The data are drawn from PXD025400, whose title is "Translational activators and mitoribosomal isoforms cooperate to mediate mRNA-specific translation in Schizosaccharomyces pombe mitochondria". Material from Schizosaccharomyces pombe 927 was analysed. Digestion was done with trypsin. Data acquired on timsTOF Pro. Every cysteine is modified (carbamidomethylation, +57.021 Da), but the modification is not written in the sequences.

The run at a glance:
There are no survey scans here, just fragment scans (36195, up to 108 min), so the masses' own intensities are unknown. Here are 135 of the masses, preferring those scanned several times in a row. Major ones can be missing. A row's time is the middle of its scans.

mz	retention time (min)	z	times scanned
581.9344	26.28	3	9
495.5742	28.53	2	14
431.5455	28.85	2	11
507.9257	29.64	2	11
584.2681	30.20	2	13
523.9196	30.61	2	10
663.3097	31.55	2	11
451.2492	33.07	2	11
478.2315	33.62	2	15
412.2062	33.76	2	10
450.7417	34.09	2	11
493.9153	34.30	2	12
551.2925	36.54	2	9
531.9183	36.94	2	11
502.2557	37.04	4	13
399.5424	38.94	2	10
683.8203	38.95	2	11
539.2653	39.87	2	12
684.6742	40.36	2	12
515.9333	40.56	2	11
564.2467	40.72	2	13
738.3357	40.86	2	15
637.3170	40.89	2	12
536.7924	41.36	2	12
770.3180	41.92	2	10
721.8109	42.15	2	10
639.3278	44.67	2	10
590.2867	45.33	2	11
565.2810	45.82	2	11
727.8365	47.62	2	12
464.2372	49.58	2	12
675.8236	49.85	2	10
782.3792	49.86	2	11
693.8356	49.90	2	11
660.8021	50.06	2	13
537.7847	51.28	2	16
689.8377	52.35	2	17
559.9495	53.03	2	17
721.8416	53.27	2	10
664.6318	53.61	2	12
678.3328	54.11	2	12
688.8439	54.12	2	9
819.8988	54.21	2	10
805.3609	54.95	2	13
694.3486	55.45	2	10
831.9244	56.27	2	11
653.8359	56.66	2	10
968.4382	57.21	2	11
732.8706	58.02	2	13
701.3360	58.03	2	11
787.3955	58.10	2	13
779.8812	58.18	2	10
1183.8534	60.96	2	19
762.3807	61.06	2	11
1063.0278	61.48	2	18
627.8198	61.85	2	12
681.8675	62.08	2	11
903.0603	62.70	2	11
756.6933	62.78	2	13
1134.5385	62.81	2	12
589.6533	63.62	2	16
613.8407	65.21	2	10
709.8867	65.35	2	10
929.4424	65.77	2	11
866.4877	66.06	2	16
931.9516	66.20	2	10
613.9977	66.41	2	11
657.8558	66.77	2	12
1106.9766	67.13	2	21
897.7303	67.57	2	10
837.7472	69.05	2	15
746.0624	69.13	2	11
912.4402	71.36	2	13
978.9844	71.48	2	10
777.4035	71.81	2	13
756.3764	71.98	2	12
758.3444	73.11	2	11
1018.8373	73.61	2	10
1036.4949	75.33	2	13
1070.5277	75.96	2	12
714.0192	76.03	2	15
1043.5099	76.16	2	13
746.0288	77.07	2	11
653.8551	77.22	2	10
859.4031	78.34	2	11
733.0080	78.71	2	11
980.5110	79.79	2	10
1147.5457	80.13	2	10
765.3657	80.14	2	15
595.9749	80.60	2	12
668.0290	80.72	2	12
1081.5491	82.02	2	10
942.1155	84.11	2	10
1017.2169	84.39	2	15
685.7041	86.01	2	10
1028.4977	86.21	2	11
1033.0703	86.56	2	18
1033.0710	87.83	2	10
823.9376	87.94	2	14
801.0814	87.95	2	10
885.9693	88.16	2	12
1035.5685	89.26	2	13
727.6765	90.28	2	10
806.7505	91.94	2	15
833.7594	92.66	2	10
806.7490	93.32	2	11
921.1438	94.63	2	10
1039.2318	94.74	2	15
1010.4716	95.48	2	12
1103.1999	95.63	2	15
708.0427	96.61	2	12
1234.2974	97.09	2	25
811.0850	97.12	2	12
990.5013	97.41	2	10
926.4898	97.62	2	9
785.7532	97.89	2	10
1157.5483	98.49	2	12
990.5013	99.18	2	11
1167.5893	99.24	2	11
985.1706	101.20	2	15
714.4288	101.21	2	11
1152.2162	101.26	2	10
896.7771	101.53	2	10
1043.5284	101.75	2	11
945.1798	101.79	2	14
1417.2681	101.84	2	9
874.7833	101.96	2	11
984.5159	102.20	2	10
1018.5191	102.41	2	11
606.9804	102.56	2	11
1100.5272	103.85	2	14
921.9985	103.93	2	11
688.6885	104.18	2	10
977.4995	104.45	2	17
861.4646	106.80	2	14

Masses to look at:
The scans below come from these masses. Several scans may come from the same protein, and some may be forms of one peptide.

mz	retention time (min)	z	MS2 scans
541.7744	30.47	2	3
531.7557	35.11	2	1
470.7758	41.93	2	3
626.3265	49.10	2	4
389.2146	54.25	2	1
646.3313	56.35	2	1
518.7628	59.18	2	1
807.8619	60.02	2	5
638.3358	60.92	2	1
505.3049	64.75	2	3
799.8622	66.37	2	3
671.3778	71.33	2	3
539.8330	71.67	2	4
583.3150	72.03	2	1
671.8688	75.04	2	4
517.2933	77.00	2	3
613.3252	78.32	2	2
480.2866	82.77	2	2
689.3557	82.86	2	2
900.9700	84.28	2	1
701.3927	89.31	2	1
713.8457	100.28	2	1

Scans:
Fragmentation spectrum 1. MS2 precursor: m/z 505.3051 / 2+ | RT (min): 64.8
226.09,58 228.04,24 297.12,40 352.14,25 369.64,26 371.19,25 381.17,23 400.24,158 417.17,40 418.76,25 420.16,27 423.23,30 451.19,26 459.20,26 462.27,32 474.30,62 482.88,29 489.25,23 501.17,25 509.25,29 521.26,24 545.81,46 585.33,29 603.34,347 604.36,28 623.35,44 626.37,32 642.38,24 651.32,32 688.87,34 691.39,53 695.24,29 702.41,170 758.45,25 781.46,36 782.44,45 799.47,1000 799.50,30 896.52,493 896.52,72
Peak identities:
474.30,y4
603.34,y5
702.41,y6
799.47,y7
400.24,y7²⁺
896.52,y8
623.35,b6
585.33,y5-H2O
781.46,y7-H2O
782.44,y7-NH3
Top candidate: LPPVESLVR
P(correct): 0.99
Source protein: Large ribosomal subunit protein bL19m (img1, Q9UT87)

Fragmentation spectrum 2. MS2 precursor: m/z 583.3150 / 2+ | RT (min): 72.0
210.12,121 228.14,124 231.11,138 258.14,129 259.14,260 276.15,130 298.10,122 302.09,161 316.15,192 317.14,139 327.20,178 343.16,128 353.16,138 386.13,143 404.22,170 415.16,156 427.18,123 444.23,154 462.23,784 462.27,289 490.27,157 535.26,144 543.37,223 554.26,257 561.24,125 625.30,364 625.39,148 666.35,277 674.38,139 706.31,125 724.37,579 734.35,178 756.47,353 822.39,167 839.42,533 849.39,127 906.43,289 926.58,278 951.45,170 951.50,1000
Peak identities:
276.15,y2
462.23,y3
625.30,y4
724.37,y5
951.50,y7
258.14,y2-H2O
444.23,y3-H2O
490.27,internal INVY
Top candidate: TLINVYWEK
P(correct): 0.99
Source protein: Ubiquinone biosynthesis protein coq4, mitochondrial (coq4, O94453)

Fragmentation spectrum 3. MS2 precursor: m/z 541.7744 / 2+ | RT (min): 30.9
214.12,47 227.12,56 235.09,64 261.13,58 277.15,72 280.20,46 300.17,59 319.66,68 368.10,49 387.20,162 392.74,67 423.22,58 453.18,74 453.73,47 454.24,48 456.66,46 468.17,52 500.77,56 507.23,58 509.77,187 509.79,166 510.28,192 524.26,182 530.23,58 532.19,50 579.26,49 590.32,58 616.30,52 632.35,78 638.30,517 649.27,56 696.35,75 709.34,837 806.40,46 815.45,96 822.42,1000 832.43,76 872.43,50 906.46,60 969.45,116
Peak identities:
387.20,y3
524.26,y4
638.30,y5
319.66,y5²⁺
709.34,y6
822.42,y7
969.45,y8
261.13,b2
696.35,b6
507.23,y4-NH3
632.35,b6-CH4SO
Top candidate: LM(ox)LANHPDR
P(correct): 0.99
Source protein: Mitochondrial import inner membrane translocase subunit tim14 (pam18, Q9UT37)

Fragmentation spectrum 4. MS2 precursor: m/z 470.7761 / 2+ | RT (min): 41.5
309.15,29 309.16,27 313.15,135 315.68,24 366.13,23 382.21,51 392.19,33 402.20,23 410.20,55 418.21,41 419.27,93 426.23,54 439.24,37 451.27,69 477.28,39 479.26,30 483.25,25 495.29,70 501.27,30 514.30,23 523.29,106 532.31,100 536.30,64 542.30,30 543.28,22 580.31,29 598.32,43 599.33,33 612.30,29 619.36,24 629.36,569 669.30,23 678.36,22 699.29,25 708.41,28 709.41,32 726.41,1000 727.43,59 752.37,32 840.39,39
Peak identities:
532.31,y5
629.36,y6
726.41,y7
523.29,b5
514.30,y5-H2O
708.41,y7-H2O
495.29,a5
309.15,internal PPN
313.15,internal PNT
410.20,internal PPNT
483.25,internal PNTLG
Top candidate: TLPPNTLGK
P(correct): 0.99
Source protein: Ubiquinone biosynthesis protein coq4, mitochondrial (coq4, O94453)

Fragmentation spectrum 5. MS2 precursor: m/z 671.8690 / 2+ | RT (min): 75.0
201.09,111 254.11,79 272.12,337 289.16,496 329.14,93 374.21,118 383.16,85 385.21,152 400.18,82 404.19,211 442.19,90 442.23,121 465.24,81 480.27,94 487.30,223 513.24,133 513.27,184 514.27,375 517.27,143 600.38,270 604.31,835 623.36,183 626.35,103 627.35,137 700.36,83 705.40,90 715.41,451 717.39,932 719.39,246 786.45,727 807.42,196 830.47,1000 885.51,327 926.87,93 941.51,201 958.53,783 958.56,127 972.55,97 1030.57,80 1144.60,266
Peak identities:
289.16,y2
404.19,y3
517.27,y4
604.31,y5
717.39,y6
830.47,y7
958.53,y8
201.09,b2
272.12,b3
385.21,b4
513.27,b5
626.35,b6
700.36,y6-NH3
941.51,y8-NH3
627.35,y11-H2O²⁺
254.11,b3-H2O
442.23,internal EAIQ
Top candidate: AEAIQILSLN(deam)NR
P(correct): 0.90
Lower-ranked matches: AEAIQILSLNN(deam)R - 0.05
The site of the modification is ambiguous.
Source protein: Mitochondrial import inner membrane translocase subunit tim14 (pam18, Q9UT37)

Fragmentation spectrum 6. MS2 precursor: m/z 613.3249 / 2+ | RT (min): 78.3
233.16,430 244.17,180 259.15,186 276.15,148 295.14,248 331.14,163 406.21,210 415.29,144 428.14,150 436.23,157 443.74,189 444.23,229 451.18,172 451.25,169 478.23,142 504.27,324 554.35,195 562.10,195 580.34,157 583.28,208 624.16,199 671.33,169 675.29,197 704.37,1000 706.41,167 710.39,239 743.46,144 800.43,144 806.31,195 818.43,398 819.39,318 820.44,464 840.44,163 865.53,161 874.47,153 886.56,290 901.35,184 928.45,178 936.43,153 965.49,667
Peak identities:
276.15,y2
504.27,y4
704.37,y6
818.43,y7
965.49,y8
233.16,a2
Top candidate: IFFNSIIDEK
P(correct): 0.99
Source protein: Putative glutathione S-transferase C1183.02 (SPCC1183.02, O74830)

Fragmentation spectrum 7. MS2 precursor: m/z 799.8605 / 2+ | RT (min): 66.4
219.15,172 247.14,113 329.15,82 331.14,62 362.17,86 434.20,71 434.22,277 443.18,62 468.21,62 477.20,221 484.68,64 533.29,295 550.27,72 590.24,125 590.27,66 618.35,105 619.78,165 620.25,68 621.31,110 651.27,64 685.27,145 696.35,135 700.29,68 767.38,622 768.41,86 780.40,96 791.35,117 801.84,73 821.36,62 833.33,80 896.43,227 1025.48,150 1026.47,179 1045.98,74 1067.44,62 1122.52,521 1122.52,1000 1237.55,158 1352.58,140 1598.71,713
Peak identities:
434.22,y3
533.29,y4
696.35,y5
767.38,y6
896.43,y7
1025.48,y8
1122.52,y9
1237.55,y10
1352.58,y11
247.14,b2
362.17,b3
477.20,b4
685.27,b6-H2O
219.15,a2
791.35,prec-NH3²⁺
1598.71,prec
Top candidate: FVDDPEEAYVMQR
P(correct): 0.99
Source protein: Ubiquinone biosynthesis protein coq4, mitochondrial (coq4, O94453)

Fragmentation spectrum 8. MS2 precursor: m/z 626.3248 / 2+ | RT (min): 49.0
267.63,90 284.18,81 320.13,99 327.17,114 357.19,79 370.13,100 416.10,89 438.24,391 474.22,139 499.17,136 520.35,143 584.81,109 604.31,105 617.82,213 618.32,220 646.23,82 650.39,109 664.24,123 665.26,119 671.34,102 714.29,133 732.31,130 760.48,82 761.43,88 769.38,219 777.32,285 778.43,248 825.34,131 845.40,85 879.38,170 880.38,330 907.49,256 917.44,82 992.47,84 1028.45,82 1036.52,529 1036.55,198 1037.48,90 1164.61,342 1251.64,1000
Peak identities:
520.35,y4
778.43,y6
907.49,y7
1036.52,y8
1164.61,y9
474.22,b4
732.31,b6
879.38,b7
992.47,b8
327.17,b3-H2O
714.29,b6-H2O
617.82,prec-NH3²⁺
618.32,prec-NH3²⁺ iso1
Top candidate: SKEEEEFILK
P(correct): 0.99
Source protein: ATP synthase subunit K, mitochondrial (atp19, C6Y4A3)

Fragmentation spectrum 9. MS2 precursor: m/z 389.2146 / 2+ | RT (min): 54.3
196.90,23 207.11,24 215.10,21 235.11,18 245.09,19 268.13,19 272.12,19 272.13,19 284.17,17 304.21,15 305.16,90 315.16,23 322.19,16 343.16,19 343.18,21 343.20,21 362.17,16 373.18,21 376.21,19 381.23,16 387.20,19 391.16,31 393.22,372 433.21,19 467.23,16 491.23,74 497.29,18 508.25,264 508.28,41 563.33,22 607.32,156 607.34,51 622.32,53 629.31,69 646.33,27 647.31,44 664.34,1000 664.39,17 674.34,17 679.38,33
Peak identities:
322.19,y2
393.22,y3
508.25,y4
607.32,y5
664.34,y6
305.16,y2-NH3
491.23,y4-NH3
646.33,y6-H2O
647.31,y6-NH3
215.10,internal VD
272.12,internal GVD
433.21,internal VDAF
Top candidate: IGVDAFR
P(correct): 0.99
Source protein: Mitochondrial import inner membrane translocase subunit tim14 (pam18, Q9UT37)

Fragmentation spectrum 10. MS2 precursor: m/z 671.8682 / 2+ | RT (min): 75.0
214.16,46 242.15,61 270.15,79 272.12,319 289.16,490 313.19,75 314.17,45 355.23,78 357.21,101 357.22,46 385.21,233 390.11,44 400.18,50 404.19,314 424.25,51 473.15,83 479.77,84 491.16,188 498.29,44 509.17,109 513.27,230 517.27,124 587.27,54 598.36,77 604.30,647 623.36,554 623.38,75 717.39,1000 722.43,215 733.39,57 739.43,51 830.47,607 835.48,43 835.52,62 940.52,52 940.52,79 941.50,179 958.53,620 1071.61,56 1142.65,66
The same precursor as scan 5 and at about the same time. Shared peaks include scan 5's b5, y2, y3, y4, y5, y6, y7 and y8.
Peak identities:
289.16,y2
404.19,y3
517.27,y4
604.30,y5
717.39,y6
830.47,y7
958.53,y8
479.77,y8²⁺
1071.61,y9
1142.65,y10
272.12,b3
385.21,b4
513.27,b5
739.43,b7
587.27,y5-NH3
940.52,y8-H2O
941.50,y8-NH3
357.21,a4
242.15,internal IQ
313.19,internal AIQ
314.17,internal EAI
Top candidate: AEAIQILSLN(deam)NR
P(correct): 0.95
Source protein: Mitochondrial import inner membrane translocase subunit tim14 (pam18, Q9UT37)

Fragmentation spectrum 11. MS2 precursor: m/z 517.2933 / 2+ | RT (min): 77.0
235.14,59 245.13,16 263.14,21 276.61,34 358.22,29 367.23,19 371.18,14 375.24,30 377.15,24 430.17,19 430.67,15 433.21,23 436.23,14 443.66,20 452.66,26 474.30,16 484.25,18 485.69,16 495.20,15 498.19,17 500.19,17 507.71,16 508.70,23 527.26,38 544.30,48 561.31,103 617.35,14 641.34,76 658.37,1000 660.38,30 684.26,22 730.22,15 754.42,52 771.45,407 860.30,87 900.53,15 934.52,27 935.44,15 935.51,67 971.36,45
Peak identities:
375.24,y3
561.31,y4
658.37,y5
771.45,y6
934.52,y7
263.14,b2
544.30,y4-NH3
754.42,y6-NH3
245.13,b2-H2O
358.22,b3-H2O
641.34,b5-H2O
235.14,a2
Top candidate: VYIPWSIR
P(correct): 0.99
Source protein: Ubiquinone biosynthesis protein coq4, mitochondrial (coq4, O94453)

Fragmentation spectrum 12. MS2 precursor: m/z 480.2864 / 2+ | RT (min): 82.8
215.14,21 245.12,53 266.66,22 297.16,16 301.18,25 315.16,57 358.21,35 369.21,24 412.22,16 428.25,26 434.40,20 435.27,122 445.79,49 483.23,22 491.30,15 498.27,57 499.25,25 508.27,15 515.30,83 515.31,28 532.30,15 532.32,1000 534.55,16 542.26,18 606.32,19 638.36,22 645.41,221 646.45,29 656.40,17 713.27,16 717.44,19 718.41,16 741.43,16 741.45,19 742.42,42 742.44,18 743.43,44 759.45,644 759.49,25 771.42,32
Peak identities:
435.27,y3
532.32,y4
266.66,y4²⁺
645.41,y5
759.45,y6
315.16,b3
428.25,b4
515.30,y4-NH3
742.42,y6-NH3
297.16,b3-H2O
508.27,b5-NH3
Top candidate: SLNLPFLR
P(correct): 0.99
Source protein: Ubiquinone biosynthesis protein coq4, mitochondrial (coq4, O94453)

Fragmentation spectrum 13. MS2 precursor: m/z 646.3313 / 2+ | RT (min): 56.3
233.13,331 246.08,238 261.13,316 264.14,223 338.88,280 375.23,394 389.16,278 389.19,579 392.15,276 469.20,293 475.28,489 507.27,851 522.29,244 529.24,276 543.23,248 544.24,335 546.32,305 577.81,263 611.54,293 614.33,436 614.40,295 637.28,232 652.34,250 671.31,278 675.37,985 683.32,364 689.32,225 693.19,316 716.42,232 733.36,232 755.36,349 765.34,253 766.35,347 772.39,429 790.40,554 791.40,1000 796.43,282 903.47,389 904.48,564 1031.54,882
Peak identities:
475.28,y4
546.32,y5
675.37,y6
790.40,y7
903.47,y8
1031.54,y9
261.13,b2
389.19,b3
772.39,y7-H2O
507.27,y9-H2O²⁺
233.13,a2
614.33,prec-CH4SO²⁺
Top candidate: M(ox)IQIDEANITK
P(correct): 0.99
Source protein: Abhydrolase domain-containing protein C22H12.03 (SPAC22H12.03, O94437)

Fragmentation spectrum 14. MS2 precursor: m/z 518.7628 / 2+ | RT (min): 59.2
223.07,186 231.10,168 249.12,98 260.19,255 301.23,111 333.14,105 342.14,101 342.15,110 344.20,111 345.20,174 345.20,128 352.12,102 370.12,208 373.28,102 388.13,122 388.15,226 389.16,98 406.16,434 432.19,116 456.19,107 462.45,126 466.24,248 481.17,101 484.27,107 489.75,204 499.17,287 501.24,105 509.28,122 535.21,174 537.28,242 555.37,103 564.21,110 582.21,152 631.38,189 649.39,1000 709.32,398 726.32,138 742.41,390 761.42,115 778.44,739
Peak identities:
260.19,y2
373.28,y3
649.39,y5
778.44,y6
388.13,b3
631.38,y5-H2O
761.42,y6-NH3
370.12,b3-H2O
499.17,b4-H2O
231.10,a2
388.15,internal EEF-H2O
406.16,internal EEF
Top candidate: EEEEFILK
P(correct): 0.99
Source protein: ATP synthase subunit K, mitochondrial (atp19, C6Y4A3)

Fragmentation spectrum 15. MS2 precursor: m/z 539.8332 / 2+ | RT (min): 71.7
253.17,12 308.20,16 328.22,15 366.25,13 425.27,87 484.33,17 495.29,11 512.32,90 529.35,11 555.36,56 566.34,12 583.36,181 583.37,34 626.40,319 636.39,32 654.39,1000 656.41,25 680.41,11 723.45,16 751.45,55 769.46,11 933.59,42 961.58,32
Peak identities:
328.22,y3
425.27,y4
512.32,b4
583.36,b5
654.39,b6
751.45,b7
961.58,b9
253.17,b2-NH3
366.25,b3-NH3
495.29,b4-NH3
636.39,b6-H2O
555.36,a5
626.40,a6
723.45,a7
933.59,a9
Top candidate: IRIEAAPPLV
P(correct): 0.99
Source protein: Ubiquinone biosynthesis protein coq4, mitochondrial (coq4, O94453)

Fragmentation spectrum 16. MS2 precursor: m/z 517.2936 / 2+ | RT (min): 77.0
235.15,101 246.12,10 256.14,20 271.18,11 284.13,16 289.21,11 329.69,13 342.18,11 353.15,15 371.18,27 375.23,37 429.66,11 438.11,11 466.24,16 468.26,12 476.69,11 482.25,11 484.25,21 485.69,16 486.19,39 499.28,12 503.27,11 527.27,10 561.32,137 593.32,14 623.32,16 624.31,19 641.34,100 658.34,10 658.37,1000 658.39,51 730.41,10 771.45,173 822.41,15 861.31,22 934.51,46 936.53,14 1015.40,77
The same precursor as scan 11 and at about the same time. Recurring here: that scan's y3, y4, y5, y6 and y7.
Peak identities:
375.23,y3
561.32,y4
658.37,y5
329.69,y5²⁺
771.45,y6
934.51,y7
271.18,y2-NH3
641.34,b5-H2O
235.15,a2
484.25,internal IPWS
Top candidate: VYIPWSIR
P(correct): 0.99
Source protein: Ubiquinone biosynthesis protein coq4, mitochondrial (coq4, O94453)

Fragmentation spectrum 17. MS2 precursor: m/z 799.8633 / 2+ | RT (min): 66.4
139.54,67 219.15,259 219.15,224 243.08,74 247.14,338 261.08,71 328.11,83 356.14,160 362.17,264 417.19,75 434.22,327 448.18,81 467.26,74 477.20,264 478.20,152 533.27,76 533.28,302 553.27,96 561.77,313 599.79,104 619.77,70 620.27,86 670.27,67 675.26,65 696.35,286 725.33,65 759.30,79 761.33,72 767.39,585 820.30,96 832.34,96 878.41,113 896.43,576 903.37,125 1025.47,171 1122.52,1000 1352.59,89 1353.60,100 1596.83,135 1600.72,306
Same precursor as scan 7 and at about the same time. Recurring here: that scan's y3, y4, y5, y6, y7, y8, y9 and y11.
Peak identities:
434.22,y3
533.28,y4
696.35,y5
767.39,y6
896.43,y7
1025.47,y8
1122.52,y9
561.77,y9²⁺
1352.59,y11
247.14,b2
362.17,b3
477.20,b4
832.34,b7
903.37,b8
417.19,y3-NH3
878.41,y7-H2O
219.15,a2
328.11,internal DDP
356.14,internal PEE
1353.60,y11 iso1
Top candidate: FVDDPEEAYVMQR
P(correct): 0.99
Source protein: Ubiquinone biosynthesis protein coq4, mitochondrial (coq4, O94453)

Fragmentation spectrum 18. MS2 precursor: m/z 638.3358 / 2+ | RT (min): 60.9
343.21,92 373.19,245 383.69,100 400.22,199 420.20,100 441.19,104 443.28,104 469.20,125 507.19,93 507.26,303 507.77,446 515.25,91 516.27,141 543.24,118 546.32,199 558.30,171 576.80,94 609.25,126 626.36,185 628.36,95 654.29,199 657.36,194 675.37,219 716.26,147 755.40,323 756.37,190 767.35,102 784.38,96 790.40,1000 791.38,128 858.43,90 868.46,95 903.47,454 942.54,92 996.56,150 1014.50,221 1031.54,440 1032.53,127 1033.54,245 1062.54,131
Relative to scan 13, this peptide measures about 15.99 Da lighter. The peaks in common include scan 13's y5, y6, y7, y8 and y9. Shifted by that mass: scan 13's b3 to 373.19.
Peak identities:
546.32,y5
675.37,y6
790.40,y7
903.47,y8
1031.54,y9
516.27,y9²⁺
373.19,b3
657.36,y6-H2O
1014.50,y9-NH3
507.26,y9-H2O²⁺
507.77,y9-NH3²⁺
Top candidate: MIQIDEANITK
P(correct): 0.99
Source protein: Abhydrolase domain-containing protein C22H12.03 (SPAC22H12.03, O94437)

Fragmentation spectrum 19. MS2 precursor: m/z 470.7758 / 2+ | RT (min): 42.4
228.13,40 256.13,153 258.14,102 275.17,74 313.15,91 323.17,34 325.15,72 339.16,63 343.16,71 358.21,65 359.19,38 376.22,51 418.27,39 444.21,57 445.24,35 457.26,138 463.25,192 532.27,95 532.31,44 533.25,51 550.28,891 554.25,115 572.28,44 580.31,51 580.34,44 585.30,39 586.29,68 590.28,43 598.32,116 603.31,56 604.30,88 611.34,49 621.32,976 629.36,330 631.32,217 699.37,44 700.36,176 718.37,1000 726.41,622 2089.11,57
Same precursor as scan 4. The peaks in common include scan 4's y5, y6 and y7.
Peak identities:
418.27,y4
532.31,y5
629.36,y6
726.41,y7
258.14,y5-NH3²⁺
611.34,y6-H2O
Top candidate: TLPPNTLGK
P(correct): 0.99
Source protein: Ubiquinone biosynthesis protein coq4, mitochondrial (coq4, O94453)

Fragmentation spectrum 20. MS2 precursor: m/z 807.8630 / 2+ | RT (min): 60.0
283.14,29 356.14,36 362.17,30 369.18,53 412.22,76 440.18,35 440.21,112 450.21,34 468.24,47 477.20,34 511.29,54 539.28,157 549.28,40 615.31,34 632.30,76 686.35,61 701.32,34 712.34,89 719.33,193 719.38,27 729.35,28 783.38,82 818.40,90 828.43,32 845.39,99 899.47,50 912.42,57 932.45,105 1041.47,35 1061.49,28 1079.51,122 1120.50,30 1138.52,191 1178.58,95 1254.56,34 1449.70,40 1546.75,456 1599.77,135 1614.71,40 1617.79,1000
Relative to scan 17, this peptide measures about 16.00 Da heavier. Recurring here: that scan's b3 and b4. Moved by the same mass: that scan's y4 to 549.28, y5 to 712.34, y6 to 783.38, y7 to 912.42, y8 to 1041.47.
Peak identities:
450.21,y3
549.28,y4
712.34,y5
783.38,y6
912.42,y7
1041.47,y8
1138.52,y9
362.17,b3
477.20,b4
719.38,y6-CH4SO
1120.50,y9-H2O
1614.71,prec
Top candidate: FVDDPEEAYVM(ox)QR
P(correct): 0.99
Source protein: Ubiquinone biosynthesis protein coq4, mitochondrial (coq4, O94453)

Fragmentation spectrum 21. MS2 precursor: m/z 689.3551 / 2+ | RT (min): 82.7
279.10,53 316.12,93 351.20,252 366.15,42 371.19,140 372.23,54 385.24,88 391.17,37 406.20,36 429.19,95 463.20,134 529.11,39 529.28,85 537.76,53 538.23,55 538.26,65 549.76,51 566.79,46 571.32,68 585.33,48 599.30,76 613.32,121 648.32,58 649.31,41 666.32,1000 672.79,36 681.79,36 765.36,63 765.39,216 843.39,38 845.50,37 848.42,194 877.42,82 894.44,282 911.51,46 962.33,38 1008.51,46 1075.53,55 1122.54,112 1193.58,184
Peak identities: no assignments
Top candidate: unassigned

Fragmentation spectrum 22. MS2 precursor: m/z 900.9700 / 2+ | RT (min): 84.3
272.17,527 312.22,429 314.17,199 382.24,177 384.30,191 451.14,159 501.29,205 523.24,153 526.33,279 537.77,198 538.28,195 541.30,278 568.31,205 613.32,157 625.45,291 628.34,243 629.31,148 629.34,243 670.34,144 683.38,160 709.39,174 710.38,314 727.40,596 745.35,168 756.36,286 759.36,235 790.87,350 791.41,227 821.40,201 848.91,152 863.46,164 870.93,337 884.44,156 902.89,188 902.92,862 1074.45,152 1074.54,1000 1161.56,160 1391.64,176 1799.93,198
Peak identities:
272.17,y2
628.34,y5
791.41,y6
1074.54,y8
537.77,y8²⁺
1161.56,y9
745.35,y12²⁺
312.22,b3
526.33,b5
727.40,b7
629.31,y10-H2O²⁺
709.39,b7-H2O
710.38,b7-NH3
Top candidate: LVVVDNSPWYQDLPR
P(correct): 0.99
Source protein: Abhydrolase domain-containing protein C22H12.03 (SPAC22H12.03, O94437)

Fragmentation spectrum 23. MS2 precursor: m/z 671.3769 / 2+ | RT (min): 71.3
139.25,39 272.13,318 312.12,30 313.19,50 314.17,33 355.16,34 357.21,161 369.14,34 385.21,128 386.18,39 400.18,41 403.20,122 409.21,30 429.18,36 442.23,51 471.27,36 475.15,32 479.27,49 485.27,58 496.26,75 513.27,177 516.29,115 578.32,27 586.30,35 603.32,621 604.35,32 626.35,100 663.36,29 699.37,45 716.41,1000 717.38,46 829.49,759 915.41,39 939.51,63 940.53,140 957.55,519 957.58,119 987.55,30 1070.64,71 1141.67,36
Relative to scan 10, the neutral mass is about 0.98 Da lighter. Shared peaks include that scan's b3, b4 and b5. Shifted by that mass: that scan's y3 to 403.20, y4 to 516.29, y5 to 603.32, y6 to 716.41, y7 to 829.49.
Peak identities:
403.20,y3
516.29,y4
603.32,y5
716.41,y6
829.49,y7
957.55,y8
479.27,y8²⁺
1070.64,y9
1141.67,y10
272.13,b3
385.21,b4
513.27,b5
626.35,b6
386.18,y3-NH3
586.30,y5-NH3
699.37,y6-NH3
940.53,y8-NH3
485.27,a5
314.17,internal EAI
442.23,internal EAIQ
Top candidate: AEAIQILSLNNR
P(correct): 0.99
Source protein: Mitochondrial import inner membrane translocase subunit tim14 (pam18, Q9UT37)

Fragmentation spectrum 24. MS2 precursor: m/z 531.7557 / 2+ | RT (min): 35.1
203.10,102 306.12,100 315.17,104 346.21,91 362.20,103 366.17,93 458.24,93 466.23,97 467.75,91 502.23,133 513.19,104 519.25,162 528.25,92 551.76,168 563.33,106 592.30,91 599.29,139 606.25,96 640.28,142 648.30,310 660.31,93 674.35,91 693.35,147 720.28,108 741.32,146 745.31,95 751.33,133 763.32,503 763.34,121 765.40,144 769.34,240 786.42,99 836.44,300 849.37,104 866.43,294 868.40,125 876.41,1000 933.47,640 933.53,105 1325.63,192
Peak identities:
519.25,y4
648.30,y5
763.32,y6
876.41,y7
502.23,y4-NH3
745.31,y6-H2O
Top candidate: SVLDEQSER
P(correct): 0.99
Source protein: Large ribosomal subunit protein bL19m (img1, Q9UT87)

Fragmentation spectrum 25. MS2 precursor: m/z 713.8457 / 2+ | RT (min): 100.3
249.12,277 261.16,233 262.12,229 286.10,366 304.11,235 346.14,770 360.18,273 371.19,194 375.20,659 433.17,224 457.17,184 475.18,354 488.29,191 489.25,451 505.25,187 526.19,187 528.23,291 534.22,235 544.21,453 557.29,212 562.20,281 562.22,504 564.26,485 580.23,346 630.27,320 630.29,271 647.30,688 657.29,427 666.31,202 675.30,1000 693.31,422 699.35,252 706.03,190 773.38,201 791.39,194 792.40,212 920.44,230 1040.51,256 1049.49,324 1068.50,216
Peak identities:
360.18,y3
580.23,b5
693.31,b6
920.44,b8
489.25,y4-H2O
346.14,b3-H2O
475.18,b4-H2O
562.22,b5-H2O
675.30,b6-H2O
1049.49,b9-H2O
249.12,a2
286.10,internal SES-H2O
304.11,internal SES
375.20,internal INF
488.29,internal IINF
Top candidate: EFSESIINFLNN
P(correct): 0.90
Source protein: Abhydrolase domain-containing protein C22H12.03 (SPAC22H12.03, O94437)

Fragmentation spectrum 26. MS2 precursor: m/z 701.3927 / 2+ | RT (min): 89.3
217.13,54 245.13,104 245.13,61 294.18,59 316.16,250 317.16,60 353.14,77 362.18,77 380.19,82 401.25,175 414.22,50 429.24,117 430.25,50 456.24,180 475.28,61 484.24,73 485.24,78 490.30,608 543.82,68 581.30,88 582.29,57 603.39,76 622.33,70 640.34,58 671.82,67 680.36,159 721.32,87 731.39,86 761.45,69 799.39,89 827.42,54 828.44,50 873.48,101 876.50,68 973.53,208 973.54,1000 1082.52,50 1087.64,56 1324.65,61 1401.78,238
Peak identities:
294.18,y2
490.30,y4
603.39,y5
761.45,y7
876.50,y8
973.54,y9
543.82,y10²⁺
316.16,b3
429.24,b4
799.39,b8
401.25,a4
1401.78,prec
245.13,internal PF
484.24,internal PDSAL
Top candidate: APFIPDSALPVFK
P(correct): 0.99
Source protein: Abhydrolase domain-containing protein C22H12.03 (SPAC22H12.03, O94437)

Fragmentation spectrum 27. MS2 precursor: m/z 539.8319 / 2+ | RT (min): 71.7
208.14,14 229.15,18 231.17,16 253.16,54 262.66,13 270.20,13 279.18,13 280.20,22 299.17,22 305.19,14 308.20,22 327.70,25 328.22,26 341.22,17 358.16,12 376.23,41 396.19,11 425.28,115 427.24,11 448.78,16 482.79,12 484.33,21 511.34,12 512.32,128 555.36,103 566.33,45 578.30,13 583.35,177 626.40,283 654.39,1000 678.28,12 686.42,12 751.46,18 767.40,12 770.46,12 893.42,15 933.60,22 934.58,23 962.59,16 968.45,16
Same precursor as scan 15 and at about the same time. Shared peaks include that scan's b4, b5, b6, b7, y3 and y4.
Peak identities:
231.17,y2
328.22,y3
425.28,y4
270.20,b2
512.32,b4
583.35,b5
654.39,b6
327.70,b6²⁺
751.46,b7
376.23,b7²⁺
566.33,b5-NH3
484.33,a4
555.36,a5
626.40,a6
308.20,internal PPL
Top candidate: IRIEAAPPLV
P(correct): 0.99
Source protein: Ubiquinone biosynthesis protein coq4, mitochondrial (coq4, O94453)

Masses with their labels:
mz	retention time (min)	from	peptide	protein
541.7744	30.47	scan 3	LM(ox)LANHPDR	pam18
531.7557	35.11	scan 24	SVLDEQSER	img1
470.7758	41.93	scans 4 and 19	TLPPNTLGK	coq4
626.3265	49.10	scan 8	SKEEEEFILK	atp19
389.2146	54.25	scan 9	IGVDAFR	pam18
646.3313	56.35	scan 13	M(ox)IQIDEANITK	SPAC22H12.03
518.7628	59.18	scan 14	EEEEFILK	atp19
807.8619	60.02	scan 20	FVDDPEEAYVM(ox)QR	coq4
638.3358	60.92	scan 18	MIQIDEANITK	SPAC22H12.03
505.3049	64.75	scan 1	LPPVESLVR	img1
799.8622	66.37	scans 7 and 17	FVDDPEEAYVMQR	coq4
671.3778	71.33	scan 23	AEAIQILSLNNR	pam18
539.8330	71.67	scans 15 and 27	IRIEAAPPLV	coq4
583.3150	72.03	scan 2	TLINVYWEK	coq4
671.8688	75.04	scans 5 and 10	AEAIQILSLN(deam)NR	pam18
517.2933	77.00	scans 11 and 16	VYIPWSIR	coq4
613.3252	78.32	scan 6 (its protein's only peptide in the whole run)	IFFNSIIDEK	SPCC1183.02 (rests on one peptide)
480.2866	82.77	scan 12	SLNLPFLR	coq4
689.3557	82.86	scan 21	unknown	-
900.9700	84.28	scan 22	LVVVDNSPWYQDLPR	SPAC22H12.03
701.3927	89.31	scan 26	APFIPDSALPVFK	SPAC22H12.03
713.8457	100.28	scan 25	EFSESIINFLNN	SPAC22H12.03

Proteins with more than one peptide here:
- Scans 1 and 24: 2 peptides of Large ribosomal subunit protein bL19m (img1, Q9UT87). These scans cover residues 53-61 and 164-172 of its 182 residues.
- Scans 2, 4, 7, 11, 12, 15, 16, 17, 19, 20 and 27: 6 peptides of Ubiquinone biosynthesis protein coq4, mitochondrial (coq4, O94453). These scans cover residues 120-136, 157-169, 228-235, 242-250 and 263-272 of its 272 residues.
- Scans 3, 5, 9, 10 and 23: 3 peptides of Mitochondrial import inner membrane translocase subunit tim14 (pam18, Q9UT37). These scans cover residues 20-26, 50-61 and 75-83 of its 140 residues.
- Scans 8 and 14: 2 peptides of ATP synthase subunit K, mitochondrial (atp19, C6Y4A3). These scans cover residues 53-62 of its 68 residues.
- Scans 13, 18, 22, 25 and 26: 4 peptides of Abhydrolase domain-containing protein C22H12.03 (SPAC22H12.03, O94437). These scans cover residues 115-129, 138-148, 223-235 and 259-270 of its 270 residues.